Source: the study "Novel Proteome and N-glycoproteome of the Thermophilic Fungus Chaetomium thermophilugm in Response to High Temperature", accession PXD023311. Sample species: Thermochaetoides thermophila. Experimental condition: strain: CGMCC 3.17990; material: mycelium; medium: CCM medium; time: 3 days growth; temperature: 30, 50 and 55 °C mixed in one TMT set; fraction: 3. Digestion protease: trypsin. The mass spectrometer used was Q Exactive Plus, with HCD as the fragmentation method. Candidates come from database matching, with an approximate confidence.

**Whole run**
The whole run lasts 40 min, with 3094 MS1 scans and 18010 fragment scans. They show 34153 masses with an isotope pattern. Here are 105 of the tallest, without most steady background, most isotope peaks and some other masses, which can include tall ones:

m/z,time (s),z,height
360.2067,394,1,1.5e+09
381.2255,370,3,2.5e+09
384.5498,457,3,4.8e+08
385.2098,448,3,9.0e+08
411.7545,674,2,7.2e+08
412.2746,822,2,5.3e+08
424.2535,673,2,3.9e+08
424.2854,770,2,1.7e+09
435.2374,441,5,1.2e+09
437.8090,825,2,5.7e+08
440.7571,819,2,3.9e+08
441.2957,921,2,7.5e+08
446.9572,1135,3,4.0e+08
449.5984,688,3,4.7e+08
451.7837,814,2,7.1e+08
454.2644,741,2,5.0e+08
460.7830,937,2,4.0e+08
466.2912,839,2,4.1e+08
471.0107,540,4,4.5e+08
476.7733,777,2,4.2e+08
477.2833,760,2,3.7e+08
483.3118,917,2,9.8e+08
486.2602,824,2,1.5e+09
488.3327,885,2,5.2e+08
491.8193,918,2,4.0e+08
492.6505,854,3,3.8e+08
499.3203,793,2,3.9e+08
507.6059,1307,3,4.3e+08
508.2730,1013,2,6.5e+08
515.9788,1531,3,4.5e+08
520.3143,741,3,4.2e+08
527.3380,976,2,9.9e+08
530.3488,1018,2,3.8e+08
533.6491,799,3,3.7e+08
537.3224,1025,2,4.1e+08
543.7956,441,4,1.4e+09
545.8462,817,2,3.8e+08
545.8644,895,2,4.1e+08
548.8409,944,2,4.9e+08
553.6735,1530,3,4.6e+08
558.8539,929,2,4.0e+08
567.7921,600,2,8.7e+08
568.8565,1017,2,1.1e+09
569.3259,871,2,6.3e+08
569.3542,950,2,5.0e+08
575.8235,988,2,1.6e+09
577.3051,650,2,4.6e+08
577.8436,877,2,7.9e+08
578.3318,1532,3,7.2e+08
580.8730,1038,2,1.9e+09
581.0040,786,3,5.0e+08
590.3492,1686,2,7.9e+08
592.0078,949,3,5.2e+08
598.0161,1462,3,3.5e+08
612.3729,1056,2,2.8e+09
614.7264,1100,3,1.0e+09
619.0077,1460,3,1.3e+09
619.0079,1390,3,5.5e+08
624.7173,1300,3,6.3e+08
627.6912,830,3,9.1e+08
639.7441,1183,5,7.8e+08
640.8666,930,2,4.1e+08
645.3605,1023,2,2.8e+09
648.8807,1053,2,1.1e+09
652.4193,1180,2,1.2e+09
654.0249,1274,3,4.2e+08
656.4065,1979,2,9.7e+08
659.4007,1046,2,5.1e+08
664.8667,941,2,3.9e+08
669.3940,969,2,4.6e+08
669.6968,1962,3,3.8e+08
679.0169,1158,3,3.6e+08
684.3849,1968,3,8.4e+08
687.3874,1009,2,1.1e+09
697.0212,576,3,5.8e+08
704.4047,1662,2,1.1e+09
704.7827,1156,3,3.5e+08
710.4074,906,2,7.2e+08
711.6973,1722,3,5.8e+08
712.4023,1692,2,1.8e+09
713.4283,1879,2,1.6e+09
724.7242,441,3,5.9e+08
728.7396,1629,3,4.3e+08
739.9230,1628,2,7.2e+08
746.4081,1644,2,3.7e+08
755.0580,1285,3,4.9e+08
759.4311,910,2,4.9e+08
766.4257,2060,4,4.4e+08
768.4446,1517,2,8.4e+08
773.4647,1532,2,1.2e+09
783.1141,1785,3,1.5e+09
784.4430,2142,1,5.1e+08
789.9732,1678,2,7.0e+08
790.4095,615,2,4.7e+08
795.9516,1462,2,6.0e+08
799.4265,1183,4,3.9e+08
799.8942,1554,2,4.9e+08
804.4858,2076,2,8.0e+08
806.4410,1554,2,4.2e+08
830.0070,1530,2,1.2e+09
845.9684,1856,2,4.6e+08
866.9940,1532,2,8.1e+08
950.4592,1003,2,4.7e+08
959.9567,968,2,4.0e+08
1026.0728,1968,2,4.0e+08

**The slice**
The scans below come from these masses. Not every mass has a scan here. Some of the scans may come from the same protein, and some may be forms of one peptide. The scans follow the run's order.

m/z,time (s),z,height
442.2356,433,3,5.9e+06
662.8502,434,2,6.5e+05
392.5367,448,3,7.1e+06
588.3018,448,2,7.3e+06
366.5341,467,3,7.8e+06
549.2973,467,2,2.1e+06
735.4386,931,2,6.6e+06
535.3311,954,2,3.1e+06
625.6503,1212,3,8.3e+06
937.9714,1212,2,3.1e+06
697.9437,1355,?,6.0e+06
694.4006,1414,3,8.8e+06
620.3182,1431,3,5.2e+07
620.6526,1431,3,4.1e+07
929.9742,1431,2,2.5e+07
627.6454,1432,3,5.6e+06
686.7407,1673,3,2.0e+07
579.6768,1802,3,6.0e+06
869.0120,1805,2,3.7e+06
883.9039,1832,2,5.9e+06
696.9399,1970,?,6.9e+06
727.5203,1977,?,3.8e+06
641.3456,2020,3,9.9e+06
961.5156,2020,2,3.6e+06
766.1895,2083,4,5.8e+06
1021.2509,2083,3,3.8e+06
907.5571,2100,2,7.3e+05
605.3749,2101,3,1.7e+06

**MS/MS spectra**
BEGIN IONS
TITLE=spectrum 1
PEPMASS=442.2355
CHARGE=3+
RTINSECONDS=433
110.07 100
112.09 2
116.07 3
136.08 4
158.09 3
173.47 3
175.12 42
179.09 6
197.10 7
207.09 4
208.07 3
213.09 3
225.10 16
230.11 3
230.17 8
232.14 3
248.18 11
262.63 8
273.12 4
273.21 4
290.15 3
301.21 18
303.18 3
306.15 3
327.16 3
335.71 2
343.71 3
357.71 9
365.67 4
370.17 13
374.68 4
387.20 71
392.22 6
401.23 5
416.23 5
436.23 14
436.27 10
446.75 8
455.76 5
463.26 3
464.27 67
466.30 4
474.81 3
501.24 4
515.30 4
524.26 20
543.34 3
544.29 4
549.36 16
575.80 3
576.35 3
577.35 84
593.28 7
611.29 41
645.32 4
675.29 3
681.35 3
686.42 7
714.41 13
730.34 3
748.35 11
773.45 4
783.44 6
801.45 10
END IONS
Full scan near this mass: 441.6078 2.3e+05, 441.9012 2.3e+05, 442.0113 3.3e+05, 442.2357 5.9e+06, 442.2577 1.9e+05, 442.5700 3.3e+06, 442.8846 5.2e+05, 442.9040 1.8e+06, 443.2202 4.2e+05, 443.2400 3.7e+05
Interpreted peaks:
mz,ion
175.12,y1 +R
290.15,y2 +D
387.20,y3 +P
524.26,y4 +H
262.63,y4^2
611.29,y5 +S
306.15,y5^2
748.35,y6 +H
374.68,y6^2
301.21,b1 +(+229.16)-A
464.27,b2 +Y
577.35,b3 +L
714.41,b4 +H
357.71,b4^2
801.45,b5 +S
401.23,b5^2
575.80,b8^2 +HPD
158.09,y1-NH3
273.12,y2-NH3
370.17,y3-NH3
593.28,y5-H2O
730.34,y6-H2O
365.67,y6-H2O^2
783.44,b5-H2O
392.22,b5-H2O^2
273.21,a1
436.27,a2
549.36,a3
686.42,a4
773.45,a5
436.23,p-H2O^3
197.10,int HS-CO
207.09,int HS-H2O
213.09,int PD
225.10,int HS
110.07,imm(H)
112.09,imm(R-NH3)
136.08,imm(Y)
230.17,whole tag
Plausible peptides: {"(+229.16)-AYLHSHPDR": "99%"}

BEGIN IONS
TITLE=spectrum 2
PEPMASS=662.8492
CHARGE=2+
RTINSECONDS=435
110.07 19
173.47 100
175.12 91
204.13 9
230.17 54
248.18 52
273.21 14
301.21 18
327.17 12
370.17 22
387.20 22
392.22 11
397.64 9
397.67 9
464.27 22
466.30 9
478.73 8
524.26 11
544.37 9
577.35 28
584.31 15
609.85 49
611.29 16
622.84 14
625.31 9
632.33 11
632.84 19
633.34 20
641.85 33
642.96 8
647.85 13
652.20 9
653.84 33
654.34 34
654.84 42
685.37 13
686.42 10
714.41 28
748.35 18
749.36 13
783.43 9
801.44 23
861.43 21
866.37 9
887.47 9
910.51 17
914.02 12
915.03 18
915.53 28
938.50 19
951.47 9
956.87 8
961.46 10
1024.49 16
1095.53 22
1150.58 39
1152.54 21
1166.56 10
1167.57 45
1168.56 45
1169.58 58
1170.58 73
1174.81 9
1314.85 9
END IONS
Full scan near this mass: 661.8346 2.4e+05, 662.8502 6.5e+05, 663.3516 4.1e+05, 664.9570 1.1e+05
Same neutral mass as scan 1, at another charge and at about the same time. The peaks in common include scan 1's b3, b4, b5, y1, y3, y4, y5 and y6.
Interpreted peaks:
mz,ion
175.12,y1 +R
387.20,y3 +PD
524.26,y4 +H
611.29,y5 +S
748.35,y6 +H
861.43,y7 +L
1024.49,y8 +Y
301.21,b1 +(+229.16)-A
464.27,b2 +Y
577.35,b3 +L
714.41,b4 +H
801.44,b5 +S
938.50,b6 +H
1150.58,b8 +PD
370.17,y3-NH3
783.43,b5-H2O
392.22,b5-H2O^2
273.21,a1
910.51,a6
653.84,p-H2O^2
654.34,p-NH3^2
110.07,imm(H)
230.17,whole tag
Plausible peptides: {"(+229.16)-AYLHSHPDR": "99%"}

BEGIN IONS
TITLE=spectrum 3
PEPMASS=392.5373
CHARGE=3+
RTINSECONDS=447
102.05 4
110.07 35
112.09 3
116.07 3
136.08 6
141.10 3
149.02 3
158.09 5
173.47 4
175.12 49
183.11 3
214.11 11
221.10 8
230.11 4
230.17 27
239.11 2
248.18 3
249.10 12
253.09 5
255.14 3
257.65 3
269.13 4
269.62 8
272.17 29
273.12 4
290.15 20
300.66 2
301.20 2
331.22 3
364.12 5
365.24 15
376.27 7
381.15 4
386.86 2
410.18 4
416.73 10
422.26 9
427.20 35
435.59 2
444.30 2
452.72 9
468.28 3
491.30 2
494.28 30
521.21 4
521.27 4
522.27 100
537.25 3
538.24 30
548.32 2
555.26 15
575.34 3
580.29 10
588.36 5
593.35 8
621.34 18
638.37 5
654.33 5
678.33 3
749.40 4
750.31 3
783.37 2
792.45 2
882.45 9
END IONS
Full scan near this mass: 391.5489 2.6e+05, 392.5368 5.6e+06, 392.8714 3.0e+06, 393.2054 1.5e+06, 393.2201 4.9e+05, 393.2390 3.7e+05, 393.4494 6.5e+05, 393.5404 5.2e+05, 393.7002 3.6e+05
Interpreted peaks:
mz,ion
175.12,y1 +R
290.15,y2 +D
427.20,y3 +H
214.11,y3^2
555.26,y4 +Q
654.33,y5 +V
783.37,y6 +E
522.27,b2 +(+229.16)-YE
621.34,b3 +V
749.40,b4 +Q
158.09,y1-NH3
273.12,y2-NH3
410.18,y3-NH3
537.25,y4-H2O
538.24,y4-NH3
269.13,y4-H2O^2
269.62,y4-NH3^2
365.24,a1
494.28,a2
593.35,a3
386.86,p-NH3^3
253.09,int HD
381.15,int QHD
102.05,imm(E)
110.07,imm(H)
112.09,imm(R-NH3)
136.08,imm(Y)
230.17,whole tag
Plausible peptides: {"(+229.16)-YEVQHDR": "99%"}

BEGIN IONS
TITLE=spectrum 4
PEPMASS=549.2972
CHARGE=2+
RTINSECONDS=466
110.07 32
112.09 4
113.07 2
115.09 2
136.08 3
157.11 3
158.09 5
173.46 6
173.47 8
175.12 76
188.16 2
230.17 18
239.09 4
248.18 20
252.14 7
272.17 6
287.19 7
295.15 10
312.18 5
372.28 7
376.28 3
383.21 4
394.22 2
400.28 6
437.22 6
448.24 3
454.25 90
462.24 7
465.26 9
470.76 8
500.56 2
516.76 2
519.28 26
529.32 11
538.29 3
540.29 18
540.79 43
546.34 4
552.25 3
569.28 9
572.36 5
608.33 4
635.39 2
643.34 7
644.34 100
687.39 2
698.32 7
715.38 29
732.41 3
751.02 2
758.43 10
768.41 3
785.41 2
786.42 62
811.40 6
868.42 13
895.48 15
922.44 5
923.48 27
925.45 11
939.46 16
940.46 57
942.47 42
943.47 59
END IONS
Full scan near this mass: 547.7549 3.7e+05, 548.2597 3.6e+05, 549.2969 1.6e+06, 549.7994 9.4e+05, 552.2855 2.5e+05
Interpreted peaks:
mz,ion
175.12,y1 +R
312.18,y2 +H
383.21,y3 +A
454.25,y4 +A
569.28,y5 +D
698.32,y6 +E
811.40,y7 +I
287.19,b1 +(+229.16)-G
400.28,b2 +I
529.32,b3 +E
644.34,b4 +D
715.38,b5 +A
786.42,b6 +A
923.48,b7 +H
462.24,b7^2
157.11,y1-H2O
158.09,y1-NH3
295.15,y2-NH3
437.22,y4-NH3
552.25,y5-NH3
768.41,b6-H2O
372.28,a2
687.39,a5
758.43,a6
895.48,a7
540.29,p-H2O^2
540.79,p-NH3^2
110.07,imm(H)
112.09,imm(R-NH3)
230.17,whole tag
Plausible peptides: {"(+229.16)-GIEDAAHR": "99%"}

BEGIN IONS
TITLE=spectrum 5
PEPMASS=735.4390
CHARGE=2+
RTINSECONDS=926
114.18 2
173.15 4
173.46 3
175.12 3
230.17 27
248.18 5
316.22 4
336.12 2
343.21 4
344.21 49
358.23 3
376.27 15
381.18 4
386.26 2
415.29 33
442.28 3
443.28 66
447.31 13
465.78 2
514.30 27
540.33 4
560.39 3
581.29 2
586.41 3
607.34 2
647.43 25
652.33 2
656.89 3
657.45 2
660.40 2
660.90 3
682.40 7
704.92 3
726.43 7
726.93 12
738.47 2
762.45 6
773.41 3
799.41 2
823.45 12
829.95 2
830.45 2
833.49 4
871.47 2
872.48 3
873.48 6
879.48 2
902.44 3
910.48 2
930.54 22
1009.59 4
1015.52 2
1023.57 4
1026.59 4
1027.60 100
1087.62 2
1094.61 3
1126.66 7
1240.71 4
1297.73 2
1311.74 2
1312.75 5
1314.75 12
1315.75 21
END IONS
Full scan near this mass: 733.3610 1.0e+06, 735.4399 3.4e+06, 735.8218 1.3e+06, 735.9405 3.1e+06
Interpreted peaks:
mz,ion
376.27,y1 +K(+229.16)
447.31,y2 +A
560.39,y3 +I
647.43,y4 +S
762.45,y5 +D
833.49,y6 +A
930.54,y7 +P
465.78,y7^2
1027.60,y8 +P
514.30,y8^2
1126.66,y9 +V
344.21,b1 +(+229.16)-N
443.28,b2 +V
540.33,b3 +P
823.45,b6 +PAD
910.48,b7 +S
1023.57,b8 +I
1094.61,b9 +A
1009.59,y8-H2O
316.22,a1
415.29,a2
726.43,p-H2O^2
726.93,p-NH3^2
381.18,int PPAD
581.29,int PPADSI
230.17,whole tag
Plausible peptides: {"(+229.16)-NVPPADSIAK(+229.16)": "99%"}

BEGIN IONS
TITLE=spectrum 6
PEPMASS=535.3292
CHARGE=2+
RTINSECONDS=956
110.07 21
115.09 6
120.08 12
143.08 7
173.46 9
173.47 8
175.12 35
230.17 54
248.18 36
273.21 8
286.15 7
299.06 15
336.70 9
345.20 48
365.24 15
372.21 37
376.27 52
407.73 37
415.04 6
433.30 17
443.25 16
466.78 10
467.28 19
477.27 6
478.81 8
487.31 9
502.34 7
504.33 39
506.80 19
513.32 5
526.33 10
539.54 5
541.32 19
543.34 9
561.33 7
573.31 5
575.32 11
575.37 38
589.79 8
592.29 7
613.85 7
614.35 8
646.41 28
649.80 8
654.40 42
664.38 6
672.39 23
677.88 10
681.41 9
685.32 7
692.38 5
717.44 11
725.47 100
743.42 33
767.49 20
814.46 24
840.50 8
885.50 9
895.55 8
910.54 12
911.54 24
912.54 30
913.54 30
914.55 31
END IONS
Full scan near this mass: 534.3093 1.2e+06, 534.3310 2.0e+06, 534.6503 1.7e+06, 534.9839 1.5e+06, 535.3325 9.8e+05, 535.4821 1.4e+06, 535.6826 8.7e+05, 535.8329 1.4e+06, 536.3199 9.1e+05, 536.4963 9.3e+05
Interpreted peaks:
mz,ion
175.12,y1 +R
725.47,y6
345.20,b1 +(+229.16)-D
541.32,b3 +PV
654.40,b4 +L
767.49,b5 +I
895.55,b6 +Q
286.15,y2-NH3
513.32,a3
526.33,p-H2O^2
230.17,whole tag
Plausible peptides: {"(+229.16)-DPVLIQR": "95%"}

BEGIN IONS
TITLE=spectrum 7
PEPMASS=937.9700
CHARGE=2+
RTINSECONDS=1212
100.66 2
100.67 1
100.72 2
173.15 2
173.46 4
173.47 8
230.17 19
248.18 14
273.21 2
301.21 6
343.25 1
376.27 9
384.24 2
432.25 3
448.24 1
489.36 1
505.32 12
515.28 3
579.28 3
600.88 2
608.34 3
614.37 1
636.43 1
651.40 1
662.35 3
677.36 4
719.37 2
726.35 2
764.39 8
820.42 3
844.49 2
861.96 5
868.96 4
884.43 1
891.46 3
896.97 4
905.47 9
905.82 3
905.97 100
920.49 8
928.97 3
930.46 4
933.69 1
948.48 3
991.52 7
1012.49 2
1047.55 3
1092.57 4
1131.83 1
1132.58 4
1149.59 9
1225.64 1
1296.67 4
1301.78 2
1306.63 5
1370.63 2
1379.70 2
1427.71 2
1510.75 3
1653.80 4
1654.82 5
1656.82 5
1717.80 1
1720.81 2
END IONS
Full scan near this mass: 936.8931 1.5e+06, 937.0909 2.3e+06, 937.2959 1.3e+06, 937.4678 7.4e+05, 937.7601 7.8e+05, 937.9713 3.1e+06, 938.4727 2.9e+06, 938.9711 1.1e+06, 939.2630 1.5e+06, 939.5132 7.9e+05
Interpreted peaks:
mz,ion
376.27,y1 +K(+229.16)
505.32,y2 +E
677.36,y4 +GD
764.39,y5 +S
920.49,y7 +GV
991.52,y8 +A
1092.57,y9 +T
1149.59,y10 +G
1296.67,y11 +F
1427.71,y12 +M
301.21,b1 +(+229.16)-A
448.24,b2 +M(+15.99)
579.28,b3 +M
726.35,b4 +F
884.43,b6 +GT
1012.49,b8 +AG
1370.63,b12
1510.75,y13-CH4SO
384.24,b2-CH4SO
515.28,b3-CH4SO
662.35,b4-CH4SO
719.37,b5-CH4SO
820.42,b6-CH4SO
891.46,b7-CH4SO
948.48,b8-CH4SO
1047.55,b9-CH4SO
1306.63,b12-CH4SO
273.21,a1
905.97,p-CH4SO^2
928.97,p-H2O^2
230.17,whole tag
Plausible peptides: {"(+229.16)-AM(+15.99)MFGTAGVSGDEK(+229.16)": "90%", "(+229.16)-AMM(+15.99)FGTAGVSGDEK(+229.16)": "10%"}
The fragments leave the site open.

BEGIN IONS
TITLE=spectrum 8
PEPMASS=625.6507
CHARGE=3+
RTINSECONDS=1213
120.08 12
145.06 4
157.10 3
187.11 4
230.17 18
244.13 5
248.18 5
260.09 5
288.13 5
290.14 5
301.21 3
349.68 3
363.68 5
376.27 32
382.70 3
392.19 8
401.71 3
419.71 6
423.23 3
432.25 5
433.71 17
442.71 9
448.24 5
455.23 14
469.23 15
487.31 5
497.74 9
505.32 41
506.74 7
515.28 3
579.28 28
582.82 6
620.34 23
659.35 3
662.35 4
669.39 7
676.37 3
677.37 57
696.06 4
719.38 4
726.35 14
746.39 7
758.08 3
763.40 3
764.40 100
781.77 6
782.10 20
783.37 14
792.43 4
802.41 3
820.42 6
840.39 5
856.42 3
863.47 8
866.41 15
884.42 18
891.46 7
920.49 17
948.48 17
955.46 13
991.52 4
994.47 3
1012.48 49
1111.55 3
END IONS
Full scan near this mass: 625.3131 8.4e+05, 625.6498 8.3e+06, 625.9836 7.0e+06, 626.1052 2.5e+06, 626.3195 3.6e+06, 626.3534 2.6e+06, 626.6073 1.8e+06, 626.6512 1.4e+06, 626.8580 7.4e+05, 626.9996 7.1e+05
The same neutral mass as scan 7, in a different charge state and at about the same time. A modification may sit on another residue here, which would move the fragments between the two sites. Recurring here: scan 7's b6, b8, y1, y2, y4, y5, y7 and y8.
Interpreted peaks:
mz,ion
376.27,y1 +K(+229.16)
505.32,y2 +E
620.34,y3 +D
677.37,y4 +G
764.40,y5 +S
382.70,y5^2
863.47,y6 +V
920.49,y7 +G
991.52,y8 +A
301.21,b1 +(+229.16)-A
432.25,b2 +M
579.28,b3 +M(+15.99)
726.35,b4 +F
783.37,b5 +G
884.42,b6 +T
955.46,b7 +A
1012.48,b8 +G
1111.55,b9 +V
487.31,y2-H2O
659.35,y4-H2O
746.39,y5-H2O
423.23,y6-H2O^2
515.28,b3-CH4SO
662.35,b4-CH4SO
719.38,b5-CH4SO
820.42,b6-CH4SO
866.41,b6-H2O
891.46,b7-CH4SO
948.48,b8-CH4SO
994.47,b8-H2O
856.42,a6
145.06,int SG
157.10,int GV
187.11,int VS
244.13,int GVS
260.09,int SGD
120.08,imm(F)
230.17,whole tag
Plausible peptides: {"(+229.16)-AMM(+15.99)FGTAGVSGDEK(+229.16)": "55%", "(+229.16)-AM(+15.99)MFGTAGVSGDEK(+229.16)": "40%"}
The fragments leave the site open.

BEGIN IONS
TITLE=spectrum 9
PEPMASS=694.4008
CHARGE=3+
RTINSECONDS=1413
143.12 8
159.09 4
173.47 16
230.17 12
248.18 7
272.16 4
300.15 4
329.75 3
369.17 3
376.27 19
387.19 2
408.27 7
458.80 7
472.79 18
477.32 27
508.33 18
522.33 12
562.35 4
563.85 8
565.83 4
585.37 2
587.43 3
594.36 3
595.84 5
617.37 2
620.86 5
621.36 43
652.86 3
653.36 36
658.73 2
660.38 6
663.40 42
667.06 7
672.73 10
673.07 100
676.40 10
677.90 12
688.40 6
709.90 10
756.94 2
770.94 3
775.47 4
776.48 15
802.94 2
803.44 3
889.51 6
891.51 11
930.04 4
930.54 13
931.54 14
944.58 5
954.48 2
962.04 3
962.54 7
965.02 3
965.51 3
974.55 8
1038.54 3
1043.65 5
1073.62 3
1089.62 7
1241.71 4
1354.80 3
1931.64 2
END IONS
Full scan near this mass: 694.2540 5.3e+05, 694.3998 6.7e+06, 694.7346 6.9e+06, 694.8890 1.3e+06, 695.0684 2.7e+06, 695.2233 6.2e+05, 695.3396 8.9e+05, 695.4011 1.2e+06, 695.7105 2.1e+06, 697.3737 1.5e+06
Interpreted peaks:
mz,ion
376.27,y1 +K(+229.16)
477.32,y2 +T
663.40,y3 +W
776.48,y4 +I
891.51,y5 +D
1038.54,y6 +M(+15.99)
587.43,b1 +(+229.16)-K(+229.16)
408.27,b3^2 +VE
944.58,b4 +E
472.79,b4^2
1043.65,b5 +V
522.33,b5^2
595.84,b6^2 +M(+15.99)
653.36,b7^2 +D
709.90,b8^2 +I
802.94,b9^2 +W
974.55,y6-CH4SO
1073.62,y7-CH4SO
1241.71,b7-CH4SO
1354.80,b8-CH4SO
673.07,p-CH4SO^3
688.40,p-H2O^3
159.09,imm(W)
230.17,whole tag
803.44,b9^2 isotope
Plausible peptides: {"(+229.16)-K(+229.16)VEEVM(+15.99)DIWTK(+229.16)": "99%"}

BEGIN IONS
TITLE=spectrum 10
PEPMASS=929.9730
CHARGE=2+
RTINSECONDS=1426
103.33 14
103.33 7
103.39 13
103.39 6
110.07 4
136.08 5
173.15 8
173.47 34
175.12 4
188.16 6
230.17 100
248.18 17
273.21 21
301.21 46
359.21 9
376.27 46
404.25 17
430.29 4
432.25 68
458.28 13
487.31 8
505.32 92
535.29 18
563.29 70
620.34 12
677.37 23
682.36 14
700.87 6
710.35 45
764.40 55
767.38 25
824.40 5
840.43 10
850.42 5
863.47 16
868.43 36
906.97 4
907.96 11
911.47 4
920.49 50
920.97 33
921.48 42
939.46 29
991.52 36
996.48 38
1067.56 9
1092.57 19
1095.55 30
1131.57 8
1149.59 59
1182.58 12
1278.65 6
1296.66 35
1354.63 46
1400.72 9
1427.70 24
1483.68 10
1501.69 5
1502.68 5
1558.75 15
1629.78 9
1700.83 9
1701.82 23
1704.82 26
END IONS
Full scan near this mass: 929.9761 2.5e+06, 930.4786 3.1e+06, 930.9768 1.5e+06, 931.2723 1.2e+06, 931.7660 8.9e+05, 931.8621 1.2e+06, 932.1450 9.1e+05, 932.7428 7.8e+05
Relative to scan 7, the neutral mass is about 15.99 Da lighter. The peaks in common include that scan's y4, y5, y7, y8, y9, y10, y11 and y12. Shifted by that mass: scan 7's b2 to 432.25, b3 to 563.29, b4 to 710.35, b6 to 868.43, b8 to 996.48.
Interpreted peaks:
mz,ion
376.27,y1 +K(+229.16)
505.32,y2 +E
620.34,y3 +D
677.37,y4 +G
764.40,y5 +S
863.47,y6 +V
920.49,y7 +G
991.52,y8 +A
1092.57,y9 +T
1149.59,y10 +G
1296.66,y11 +F
1427.70,y12 +M
1558.75,y13 +M
301.21,b1 +(+229.16)-A
432.25,b2 +M
563.29,b3 +M
710.35,b4 +F
767.38,b5 +G
868.43,b6 +T
939.46,b7 +A
996.48,b8 +G
1095.55,b9 +V
1182.58,b10 +S
1354.63,b12 +GD
1483.68,b13 +E
487.31,y2-H2O
1131.57,y10-H2O
1278.65,y11-H2O
850.42,b6-H2O
273.21,a1
404.25,a2
535.29,a3
682.36,a4
840.43,a6
911.47,a7
1067.56,a9
920.97,p-H2O^2
230.17,whole tag
921.48,p-H2O^2 isotope
Plausible peptides: {"(+229.16)-AMMFGTAGVSGDEK(+229.16)": "99%"}

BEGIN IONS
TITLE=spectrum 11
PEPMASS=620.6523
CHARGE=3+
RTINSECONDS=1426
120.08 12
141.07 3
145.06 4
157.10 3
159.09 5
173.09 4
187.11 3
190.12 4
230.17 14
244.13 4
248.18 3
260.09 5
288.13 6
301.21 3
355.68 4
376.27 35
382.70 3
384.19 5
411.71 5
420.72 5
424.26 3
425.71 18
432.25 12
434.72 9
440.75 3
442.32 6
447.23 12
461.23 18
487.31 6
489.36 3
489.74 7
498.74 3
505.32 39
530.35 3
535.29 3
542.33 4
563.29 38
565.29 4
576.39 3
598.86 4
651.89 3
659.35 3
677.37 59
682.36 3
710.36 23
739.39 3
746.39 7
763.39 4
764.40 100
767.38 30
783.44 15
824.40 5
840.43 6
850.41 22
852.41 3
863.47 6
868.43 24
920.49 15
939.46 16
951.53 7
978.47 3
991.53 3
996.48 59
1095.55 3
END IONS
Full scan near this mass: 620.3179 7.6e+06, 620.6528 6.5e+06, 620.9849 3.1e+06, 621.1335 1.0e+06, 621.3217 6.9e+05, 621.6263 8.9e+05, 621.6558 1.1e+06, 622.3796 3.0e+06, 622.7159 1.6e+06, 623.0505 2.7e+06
Interpreted peaks:
mz,ion
376.27,y1 +K(+229.16)
505.32,y2 +E
677.37,y4 +GD
764.40,y5 +S
382.70,y5^2
863.47,y6 +V
920.49,y7 +G
991.53,y8 +A
301.21,b1 +(+229.16)-A
432.25,b2 +M
563.29,b3 +M
710.36,b4 +F
767.38,b5 +G
868.43,b6 +T
939.46,b7 +A
996.48,b8 +G
1095.55,b9 +V
487.31,y2-H2O
659.35,y4-H2O
746.39,y5-H2O
850.41,b6-H2O
978.47,b8-H2O
535.29,a3
682.36,a4
739.39,a5
840.43,a6
145.06,int SG
157.10,int GV
173.09,int TA
187.11,int VS
244.13,int GVS
260.09,int SGD
120.08,imm(F)
230.17,whole tag
Plausible peptides: {"(+229.16)-AMMFGTAGVSGDEK(+229.16) isolated at M+1": "99%"}

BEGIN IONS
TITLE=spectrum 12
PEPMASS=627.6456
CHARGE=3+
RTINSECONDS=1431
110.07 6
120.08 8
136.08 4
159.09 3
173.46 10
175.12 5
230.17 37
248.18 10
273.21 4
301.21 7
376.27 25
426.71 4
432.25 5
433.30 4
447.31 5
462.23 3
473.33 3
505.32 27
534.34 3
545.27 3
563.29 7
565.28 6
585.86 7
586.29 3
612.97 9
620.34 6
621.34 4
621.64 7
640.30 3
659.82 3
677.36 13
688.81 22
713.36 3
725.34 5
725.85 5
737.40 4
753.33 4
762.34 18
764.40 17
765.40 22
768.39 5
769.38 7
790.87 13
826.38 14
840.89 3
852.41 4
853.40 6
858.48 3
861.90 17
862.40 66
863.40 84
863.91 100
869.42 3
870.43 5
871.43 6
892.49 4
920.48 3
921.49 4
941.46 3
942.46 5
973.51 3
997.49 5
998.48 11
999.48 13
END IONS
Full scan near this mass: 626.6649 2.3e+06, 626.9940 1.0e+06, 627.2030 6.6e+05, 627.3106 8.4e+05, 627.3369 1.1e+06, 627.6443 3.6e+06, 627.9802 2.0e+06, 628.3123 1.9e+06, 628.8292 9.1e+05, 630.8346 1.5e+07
Interpreted peaks: none
Plausible peptides: none found

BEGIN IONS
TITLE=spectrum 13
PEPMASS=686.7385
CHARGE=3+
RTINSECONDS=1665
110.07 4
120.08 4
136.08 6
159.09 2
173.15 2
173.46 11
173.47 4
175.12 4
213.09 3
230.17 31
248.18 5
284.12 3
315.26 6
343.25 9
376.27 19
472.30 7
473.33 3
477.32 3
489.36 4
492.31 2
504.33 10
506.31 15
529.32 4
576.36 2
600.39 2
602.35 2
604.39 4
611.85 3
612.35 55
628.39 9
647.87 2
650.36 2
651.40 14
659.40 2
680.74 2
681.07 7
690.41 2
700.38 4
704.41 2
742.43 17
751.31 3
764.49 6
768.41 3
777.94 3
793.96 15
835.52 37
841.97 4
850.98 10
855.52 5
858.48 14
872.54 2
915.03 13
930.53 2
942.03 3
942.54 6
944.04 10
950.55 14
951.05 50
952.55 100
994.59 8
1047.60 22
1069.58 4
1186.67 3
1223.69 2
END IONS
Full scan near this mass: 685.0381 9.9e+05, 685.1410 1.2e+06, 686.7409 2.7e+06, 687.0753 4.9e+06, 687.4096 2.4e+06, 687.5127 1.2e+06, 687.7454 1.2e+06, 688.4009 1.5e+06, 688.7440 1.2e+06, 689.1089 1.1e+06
Interpreted peaks:
mz,ion
376.27,y1 +K(+229.16)
504.33,y2 +Q
651.40,y3 +F
764.49,y4 +L
835.52,y5 +A
950.55,y6 +D
1047.60,y7 +P
602.35,y8^2 +R
793.96,y12^2
858.48,y13^2 +E
343.25,b1 +(+229.16)-L
472.30,b2 +E
529.32,b3 +G
628.39,b4 +V
742.43,b5 +N
855.52,b6 +I
506.31,b7^2 +R
1223.69,b9 +PD
612.35,b9^2
647.87,b10^2 +A
704.41,b11^2 +L
777.94,b12^2 +F
841.97,b13^2 +Q
1186.67,y8-NH3
994.59,b7-NH3
315.26,a1
600.39,a4
680.74,p-H2O^3
681.07,p-NH3^3
213.09,int PD
284.12,int PDA
120.08,imm(F)
230.17,whole tag
Plausible peptides: {"(+229.16)-LEGVNIRPDALFQK(+229.16)": "99%"}

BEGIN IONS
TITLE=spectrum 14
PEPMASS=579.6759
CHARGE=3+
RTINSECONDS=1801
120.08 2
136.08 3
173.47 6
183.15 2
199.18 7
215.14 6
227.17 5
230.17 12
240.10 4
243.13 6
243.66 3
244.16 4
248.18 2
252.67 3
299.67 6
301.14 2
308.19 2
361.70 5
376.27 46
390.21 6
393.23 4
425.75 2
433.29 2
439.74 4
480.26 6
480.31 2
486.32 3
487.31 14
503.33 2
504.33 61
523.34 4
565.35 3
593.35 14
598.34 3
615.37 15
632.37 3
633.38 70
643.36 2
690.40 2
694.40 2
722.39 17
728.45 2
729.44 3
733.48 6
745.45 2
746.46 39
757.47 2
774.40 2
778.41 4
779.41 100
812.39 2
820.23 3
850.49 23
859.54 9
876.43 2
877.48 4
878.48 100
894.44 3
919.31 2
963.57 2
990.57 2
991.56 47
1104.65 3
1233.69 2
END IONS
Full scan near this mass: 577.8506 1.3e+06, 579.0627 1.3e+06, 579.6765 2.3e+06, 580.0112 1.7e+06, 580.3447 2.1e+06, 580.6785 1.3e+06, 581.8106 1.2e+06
Interpreted peaks:
mz,ion
376.27,y1 +K(+229.16)
504.33,y2 +Q
252.67,y2^2
633.38,y3 +E
746.46,y4 +L
859.54,y5 +L
393.23,b1 +(+229.16)-Y
480.26,b2 +S
593.35,b3 +I
722.39,b4 +E
779.41,b5 +G
878.48,b6 +V
991.56,b7 +L
1104.65,b8 +L
1233.69,b9 +E
486.32,y2-H2O
487.31,y2-NH3
244.16,y2-NH3^2
615.37,y3-H2O
308.19,y3-H2O^2
728.45,y4-H2O
729.44,y4-NH3
565.35,a3
694.40,a4
850.49,a6
963.57,a7
199.18,int LL-CO
215.14,int IE-CO
227.17,int LL
243.13,int IE
136.08,imm(Y)
230.17,whole tag
Plausible peptides: {"(+229.16)-YSIEGVLLEQK(+229.16)": "99%"}

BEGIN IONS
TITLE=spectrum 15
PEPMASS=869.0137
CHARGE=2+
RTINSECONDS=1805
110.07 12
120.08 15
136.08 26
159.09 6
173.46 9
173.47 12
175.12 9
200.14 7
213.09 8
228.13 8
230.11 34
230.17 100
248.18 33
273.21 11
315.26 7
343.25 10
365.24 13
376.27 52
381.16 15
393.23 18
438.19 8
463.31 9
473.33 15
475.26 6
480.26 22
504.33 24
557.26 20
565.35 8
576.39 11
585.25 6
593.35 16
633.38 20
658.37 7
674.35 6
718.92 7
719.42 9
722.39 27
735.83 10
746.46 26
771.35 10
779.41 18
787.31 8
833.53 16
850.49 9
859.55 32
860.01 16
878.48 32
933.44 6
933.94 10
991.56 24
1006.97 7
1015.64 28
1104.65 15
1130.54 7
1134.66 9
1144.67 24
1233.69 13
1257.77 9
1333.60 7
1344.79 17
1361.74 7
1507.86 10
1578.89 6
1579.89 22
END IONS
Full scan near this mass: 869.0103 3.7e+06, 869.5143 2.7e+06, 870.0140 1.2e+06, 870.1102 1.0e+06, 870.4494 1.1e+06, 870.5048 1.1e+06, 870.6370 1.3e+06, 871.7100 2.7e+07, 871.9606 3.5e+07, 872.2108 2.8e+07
Same neutral mass as scan 14, in a different charge state and at about the same time. Shared peaks include scan 14's b7, b8, b9, y1, y2, y3, y4 and y5.
Interpreted peaks:
mz,ion
376.27,y1 +K(+229.16)
504.33,y2 +Q
633.38,y3 +E
746.46,y4 +L
859.55,y5 +L
1015.64,y7 +GV
1144.67,y8 +E
1344.79,y10 +SI
393.23,b1 +(+229.16)-Y
480.26,b2 +S
593.35,b3 +I
722.39,b4 +E
779.41,b5 +G
878.48,b6 +V
991.56,b7 +L
1104.65,b8 +L
1233.69,b9 +E
1361.74,b10 +Q
365.24,a1
565.35,a3
850.49,a6
860.01,p-H2O^2
136.08,imm(Y)
230.17,whole tag
Plausible peptides: {"(+229.16)-YSIEGVLLEQK(+229.16)": "99%"}

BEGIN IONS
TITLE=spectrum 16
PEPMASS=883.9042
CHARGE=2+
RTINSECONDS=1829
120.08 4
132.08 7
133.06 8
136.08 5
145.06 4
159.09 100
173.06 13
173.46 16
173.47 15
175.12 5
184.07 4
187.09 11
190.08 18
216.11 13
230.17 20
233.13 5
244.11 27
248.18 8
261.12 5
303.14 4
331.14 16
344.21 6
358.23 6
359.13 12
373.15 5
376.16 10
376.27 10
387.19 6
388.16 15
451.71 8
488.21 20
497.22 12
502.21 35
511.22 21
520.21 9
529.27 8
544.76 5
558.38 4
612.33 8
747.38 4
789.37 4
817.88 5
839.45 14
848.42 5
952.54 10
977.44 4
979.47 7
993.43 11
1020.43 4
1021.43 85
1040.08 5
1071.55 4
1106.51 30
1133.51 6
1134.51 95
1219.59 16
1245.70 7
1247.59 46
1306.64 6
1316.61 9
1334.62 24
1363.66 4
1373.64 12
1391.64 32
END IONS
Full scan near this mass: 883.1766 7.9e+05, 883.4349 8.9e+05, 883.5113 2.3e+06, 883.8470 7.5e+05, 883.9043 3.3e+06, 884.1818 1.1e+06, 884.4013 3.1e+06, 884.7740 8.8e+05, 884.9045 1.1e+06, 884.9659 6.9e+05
Interpreted peaks: none
Plausible peptides: none found

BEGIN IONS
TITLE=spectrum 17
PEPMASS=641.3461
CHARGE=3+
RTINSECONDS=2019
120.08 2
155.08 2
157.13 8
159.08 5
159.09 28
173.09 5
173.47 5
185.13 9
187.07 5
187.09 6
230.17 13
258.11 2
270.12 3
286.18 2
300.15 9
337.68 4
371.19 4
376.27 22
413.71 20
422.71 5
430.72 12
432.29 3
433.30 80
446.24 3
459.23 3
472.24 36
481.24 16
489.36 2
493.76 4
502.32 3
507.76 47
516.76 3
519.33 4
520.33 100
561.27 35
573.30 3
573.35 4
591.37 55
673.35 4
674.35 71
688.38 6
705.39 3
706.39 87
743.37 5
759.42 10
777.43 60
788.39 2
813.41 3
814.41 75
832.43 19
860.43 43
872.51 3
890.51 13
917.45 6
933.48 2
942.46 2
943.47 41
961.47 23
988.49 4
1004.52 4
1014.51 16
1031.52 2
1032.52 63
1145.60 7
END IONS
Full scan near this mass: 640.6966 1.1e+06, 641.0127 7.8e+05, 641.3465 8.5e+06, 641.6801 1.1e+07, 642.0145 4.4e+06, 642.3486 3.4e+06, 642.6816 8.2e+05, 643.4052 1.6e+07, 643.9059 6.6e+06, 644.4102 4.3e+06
Interpreted peaks:
mz,ion
376.27,y1 +K(+229.16)
433.30,y2 +G
520.33,y3 +S
591.37,y4 +A
706.39,y5 +D
777.43,y6 +A
890.51,y7 +L
446.24,b2 +(+229.16)-TN(+0.98)
561.27,b3 +D
674.35,b4 +L
860.43,b5 +W
961.47,b6 +T
1032.52,b7 +A
1145.60,b8 +L
502.32,y3-H2O
573.35,y4-H2O
688.38,y5-H2O
759.42,y6-H2O
872.51,y7-H2O
943.47,b6-H2O
1014.51,b7-H2O
933.48,a6
1004.52,a7
155.08,int TA-H2O
157.13,int AL-CO
159.08,int AS
173.09,int TA
185.13,int AL
187.07,int AD
258.11,int ADA
286.18,int TAL
300.15,int LAD
371.19,int ALAD
159.09,imm(W)
230.17,whole tag
Plausible peptides: {"(+229.16)-TN(+0.98)DLWTALADASGK(+229.16)": "98%"}

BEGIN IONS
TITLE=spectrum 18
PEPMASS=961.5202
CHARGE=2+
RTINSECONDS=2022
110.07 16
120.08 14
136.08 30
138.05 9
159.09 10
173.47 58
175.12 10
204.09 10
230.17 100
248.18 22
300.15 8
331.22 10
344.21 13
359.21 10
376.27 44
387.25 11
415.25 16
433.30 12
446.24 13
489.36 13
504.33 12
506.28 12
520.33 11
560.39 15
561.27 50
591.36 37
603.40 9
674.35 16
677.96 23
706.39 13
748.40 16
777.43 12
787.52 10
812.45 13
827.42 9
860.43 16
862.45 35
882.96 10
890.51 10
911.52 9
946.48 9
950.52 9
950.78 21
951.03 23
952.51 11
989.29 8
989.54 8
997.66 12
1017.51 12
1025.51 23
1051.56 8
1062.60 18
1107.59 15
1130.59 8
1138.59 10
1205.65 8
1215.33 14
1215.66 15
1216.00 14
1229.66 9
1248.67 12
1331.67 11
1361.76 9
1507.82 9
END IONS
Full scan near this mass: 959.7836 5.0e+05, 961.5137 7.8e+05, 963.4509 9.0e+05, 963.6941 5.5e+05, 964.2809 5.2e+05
Same neutral mass as scan 17, in a different charge state and at about the same time. Shared peaks include that scan's b5, y1, y2, y3, y4, y5, y6 and y7.
Interpreted peaks:
mz,ion
376.27,y1 +K(+229.16)
433.30,y2 +G
520.33,y3 +S
591.36,y4 +A
706.39,y5 +D
777.43,y6 +A
890.51,y7 +L
1062.60,y9 +TA
1248.67,y10 +W
1361.76,y11 +L
331.22,b1 +(+229.16)-T
446.24,b2 +N(+0.98)
561.27,b3 +D
674.35,b4 +L
860.43,b5 +W
1331.67,b10
952.51,p-H2O^2
300.15,int LAD
159.09,imm(W)
230.17,whole tag
Plausible peptides: {"(+229.16)-TN(+0.98)DLWTALADASGK(+229.16)": "99%"}

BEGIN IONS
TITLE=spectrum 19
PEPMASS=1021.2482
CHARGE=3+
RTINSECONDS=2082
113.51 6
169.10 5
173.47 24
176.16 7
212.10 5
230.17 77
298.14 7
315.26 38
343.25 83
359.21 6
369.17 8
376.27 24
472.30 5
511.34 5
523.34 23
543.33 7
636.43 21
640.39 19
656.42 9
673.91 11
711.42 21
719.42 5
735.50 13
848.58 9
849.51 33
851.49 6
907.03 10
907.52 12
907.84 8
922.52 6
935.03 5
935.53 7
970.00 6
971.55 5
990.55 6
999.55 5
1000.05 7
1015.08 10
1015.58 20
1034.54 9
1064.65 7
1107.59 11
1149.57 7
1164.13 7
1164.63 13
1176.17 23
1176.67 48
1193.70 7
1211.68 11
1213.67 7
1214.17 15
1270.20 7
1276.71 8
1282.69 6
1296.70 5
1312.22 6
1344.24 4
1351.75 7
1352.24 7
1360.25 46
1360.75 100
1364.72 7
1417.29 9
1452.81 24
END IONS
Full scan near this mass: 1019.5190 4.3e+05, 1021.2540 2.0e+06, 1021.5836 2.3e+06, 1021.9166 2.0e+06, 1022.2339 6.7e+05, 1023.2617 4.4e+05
Interpreted peaks:
mz,ion
376.27,y1 +K(+229.16)
523.34,y2 +F
636.43,y3 +I
735.50,y4 +V
848.58,y5 +L
1064.65,y7 +SE
1193.70,y8 +E
849.51,y10^2 +FK(+229.16)
907.03,y11^2 +D
971.55,y12^2 +E
1176.17,y16^2
1211.68,y17^2 +A
1360.25,y20^2 +PAE
343.25,b1 +(+229.16)-L
511.34,b3 +PA
640.39,b4 +E
711.42,b5 +A
922.52,b7 +PN
1364.72,b11
935.03,b13^2 +FK(+229.16)
999.55,b14^2 +E
1107.59,b16^2 +SE
1164.13,b17^2 +L
1213.67,b18^2 +V
1270.20,b19^2 +I
1176.67,y8-NH3
990.55,b14-H2O^2
1034.54,b15-NH3^2
315.26,a1
1015.58,p-NH3^3
169.10,int PA
212.10,int PN
298.14,int PAE
369.17,int PAEA
230.17,whole tag
907.52,y11^2 isotope
935.53,b13^2 isotope
1000.05,b14^2 isotope
1164.63,b17^2 isotope
1214.17,b18^2 isotope
1360.75,y20^2 isotope
Plausible peptides: {"(+229.16)-LPAEAPNVVEDFK(+229.16)ESELVIFK(+229.16)": "99%"}
Likely co-fragmented peptide: (+229.16)-EIALWFK(+229.16)PEELVDWEQSQK(+229.16) (3+), giving b2 472.30, b3 543.33, b4 656.42, y4 719.42, y7 1149.57

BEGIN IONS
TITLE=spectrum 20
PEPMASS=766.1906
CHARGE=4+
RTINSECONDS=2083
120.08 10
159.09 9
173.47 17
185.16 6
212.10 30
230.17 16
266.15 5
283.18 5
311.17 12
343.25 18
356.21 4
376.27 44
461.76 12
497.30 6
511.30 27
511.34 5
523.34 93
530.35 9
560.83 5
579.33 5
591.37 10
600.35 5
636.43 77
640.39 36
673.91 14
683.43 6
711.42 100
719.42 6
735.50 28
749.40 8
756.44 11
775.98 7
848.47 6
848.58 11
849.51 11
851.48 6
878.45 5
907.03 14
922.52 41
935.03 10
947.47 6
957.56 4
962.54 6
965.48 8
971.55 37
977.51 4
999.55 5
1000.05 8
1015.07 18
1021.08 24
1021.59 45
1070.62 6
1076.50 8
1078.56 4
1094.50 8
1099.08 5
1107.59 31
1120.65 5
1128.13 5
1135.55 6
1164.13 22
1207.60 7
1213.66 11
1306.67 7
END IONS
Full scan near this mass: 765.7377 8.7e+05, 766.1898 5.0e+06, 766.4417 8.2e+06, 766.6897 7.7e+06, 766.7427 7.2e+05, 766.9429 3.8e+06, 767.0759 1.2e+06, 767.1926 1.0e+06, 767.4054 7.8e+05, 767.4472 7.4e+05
Same neutral mass as scan 19, in a different charge state and at about the same time. Shared peaks include that scan's y1, y2, y3, y4, y5, y10^2, y11^2 and y12^2.
Interpreted peaks:
mz,ion
376.27,y1 +K(+229.16)
523.34,y2 +F
636.43,y3 +I
735.50,y4 +V
848.58,y5 +L
775.98,y9^2
849.51,y10^2 +F
907.03,y11^2 +D
971.55,y12^2 +E
1021.08,y13^2 +V
1070.62,y14^2 +V
343.25,b1 +(+229.16)-L
511.34,b3 +PA
640.39,b4 +E
711.42,b5 +A
922.52,b7 +PN
1021.59,b8 +V
1120.65,b9 +V
935.03,b13^2
999.55,b14^2 +E
1107.59,b16^2 +SE
1164.13,b17^2 +L
1213.66,b18^2 +V
962.54,y12-H2O^2
1099.08,b16-NH3^2
683.43,a5
212.10,int PN
311.17,int PNV
749.40,int EDFK(+229.16)
120.08,imm(F)
230.17,whole tag
1000.05,b14^2 isotope
Plausible peptides: {"(+229.16)-LPAEAPNVVEDFK(+229.16)ESELVIFK(+229.16)": "99%"}

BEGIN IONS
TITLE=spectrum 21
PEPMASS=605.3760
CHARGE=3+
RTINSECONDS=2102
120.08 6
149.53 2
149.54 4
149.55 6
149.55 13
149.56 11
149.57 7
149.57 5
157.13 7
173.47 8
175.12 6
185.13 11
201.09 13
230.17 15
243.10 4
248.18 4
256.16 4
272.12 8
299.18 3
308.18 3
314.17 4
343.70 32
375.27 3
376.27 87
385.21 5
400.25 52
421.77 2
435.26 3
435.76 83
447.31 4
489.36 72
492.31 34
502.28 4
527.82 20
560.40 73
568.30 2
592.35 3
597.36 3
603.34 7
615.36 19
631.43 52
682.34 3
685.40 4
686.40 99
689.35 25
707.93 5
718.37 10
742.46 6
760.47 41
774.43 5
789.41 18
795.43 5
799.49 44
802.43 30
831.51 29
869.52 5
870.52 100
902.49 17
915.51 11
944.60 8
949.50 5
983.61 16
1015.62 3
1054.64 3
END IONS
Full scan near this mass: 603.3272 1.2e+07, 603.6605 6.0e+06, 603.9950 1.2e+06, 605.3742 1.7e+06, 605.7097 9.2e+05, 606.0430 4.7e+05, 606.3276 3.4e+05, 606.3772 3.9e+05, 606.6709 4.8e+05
Interpreted peaks:
mz,ion
376.27,y1 +K(+229.16)
489.36,y2 +L
560.40,y3 +A
631.43,y4 +A
760.47,y5 +E
831.51,y6 +A
944.60,y7 +L
1015.62,y8 +A
502.28,b3 +(+229.16)-NAS
615.36,b4 +L
686.40,b5 +A
799.49,b6 +I
870.52,b7 +A
983.61,b8 +L
1054.64,b9 +A
742.46,y5-H2O
597.36,b4-H2O
157.13,int LA-CO
185.13,int LA
201.09,int AE
256.16,int AIA
272.12,int AEA
314.17,int LAE
385.21,int ALAE
230.17,whole tag
Plausible peptides: {"(+229.16)-NASLAIALAEAALK(+229.16)": "99%"}
Likely co-fragmented peptide: (+229.16)-AEMAGLILADSLIDR (3+), giving y1 175.12, y5 603.34, b5 689.35, y6 718.37, y7 789.41, b6 802.43, y8 902.49, b7 915.51

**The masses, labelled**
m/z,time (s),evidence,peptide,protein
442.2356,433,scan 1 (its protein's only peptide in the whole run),(+229.16)-AYLHSHPDR,Dolichyl-phosphate-mannose--protein mannosyltransferase (G0SET1) (rests on one peptide)
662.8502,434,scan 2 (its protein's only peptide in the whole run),(+229.16)-AYLHSHPDR,Dolichyl-phosphate-mannose--protein mannosyltransferase (G0SET1) (rests on one peptide)
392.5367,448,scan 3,(+229.16)-YEVQHDR,Sugar phosphate phosphatase (G0SH40)
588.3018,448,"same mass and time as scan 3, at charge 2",(+229.16)-YEVQHDR,Sugar phosphate phosphatase (G0SH40)
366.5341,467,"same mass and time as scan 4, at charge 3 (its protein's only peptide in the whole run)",(+229.16)-GIEDAAHR,Uncharacterized protein (G0RY80) (rests on one peptide)
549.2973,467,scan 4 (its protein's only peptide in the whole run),(+229.16)-GIEDAAHR,Uncharacterized protein (G0RY80) (rests on one peptide)
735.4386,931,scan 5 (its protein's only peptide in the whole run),(+229.16)-NVPPADSIAK(+229.16),SCP / tpx-1 / ag5 / PR-1 / sc7 family of extracellular domain-containing protein (G0S0R4) (rests on one peptide)
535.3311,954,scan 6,(+229.16)-DPVLIQR,Aminopeptidase (G0SGR7)
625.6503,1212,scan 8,(+229.16)-AMM(+15.99)FGTAGVSGDEK(+229.16) (site uncertain),Aminopeptidase (G0SGR7)
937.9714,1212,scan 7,(+229.16)-AM(+15.99)MFGTAGVSGDEK(+229.16) (site uncertain),Aminopeptidase (G0SGR7)
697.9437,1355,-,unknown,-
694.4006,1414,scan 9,(+229.16)-K(+229.16)VEEVM(+15.99)DIWTK(+229.16),Aminopeptidase (G0SGR7)
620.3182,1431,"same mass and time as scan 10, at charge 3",(+229.16)-AMMFGTAGVSGDEK(+229.16),Aminopeptidase (G0SGR7)
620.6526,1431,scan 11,(+229.16)-AMMFGTAGVSGDEK(+229.16) isolated at M+1,Aminopeptidase (G0SGR7)
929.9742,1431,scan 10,(+229.16)-AMMFGTAGVSGDEK(+229.16),Aminopeptidase (G0SGR7)
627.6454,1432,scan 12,unknown,-
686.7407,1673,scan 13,(+229.16)-LEGVNIRPDALFQK(+229.16),Folylpolyglutamate synthase (G0SHY7)
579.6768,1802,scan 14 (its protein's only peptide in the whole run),(+229.16)-YSIEGVLLEQK(+229.16),Putative ubiquitin fusion degradation protein (G0RZ35) (rests on one peptide)
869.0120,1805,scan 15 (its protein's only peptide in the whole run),(+229.16)-YSIEGVLLEQK(+229.16),Putative ubiquitin fusion degradation protein (G0RZ35) (rests on one peptide)
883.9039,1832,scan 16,unknown,-
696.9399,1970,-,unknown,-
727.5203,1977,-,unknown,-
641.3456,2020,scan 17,(+229.16)-TN(+0.98)DLWTALADASGK(+229.16),Aminopeptidase (G0SGR7)
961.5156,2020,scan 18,(+229.16)-TN(+0.98)DLWTALADASGK(+229.16),Aminopeptidase (G0SGR7)
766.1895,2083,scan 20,(+229.16)-LPAEAPNVVEDFK(+229.16)ESELVIFK(+229.16),Sugar phosphate phosphatase (G0SH40)
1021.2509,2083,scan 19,(+229.16)-LPAEAPNVVEDFK(+229.16)ESELVIFK(+229.16),Sugar phosphate phosphatase (G0SH40)
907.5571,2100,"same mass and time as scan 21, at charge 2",(+229.16)-NASLAIALAEAALK(+229.16),Folylpolyglutamate synthase (G0SHY7)
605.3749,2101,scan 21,(+229.16)-NASLAIALAEAALK(+229.16),Folylpolyglutamate synthase (G0SHY7)

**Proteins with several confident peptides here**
- Scans 3, 19 and 20: 2 peptides of Sugar phosphate phosphatase (CTHT_0068600, G0SH40, Chaetomium thermophilum). These scans cover residues 67-73 and 368-388 of its 475 residues.
- Scans 6, 7, 8, 9, 10, 11, 17 and 18: 4 peptides of Aminopeptidase (CTHT_0067310, G0SGR7, Chaetomium thermophilum). These scans cover residues 447-471, 675-688 and 757-763 of its 885 residues.
- Scans 13 and 21: 2 peptides of Folylpolyglutamate synthase (CTHT_0073840, G0SHY7, Chaetomium thermophilum). These scans cover residues 261-274 and 276-289 of its 494 residues.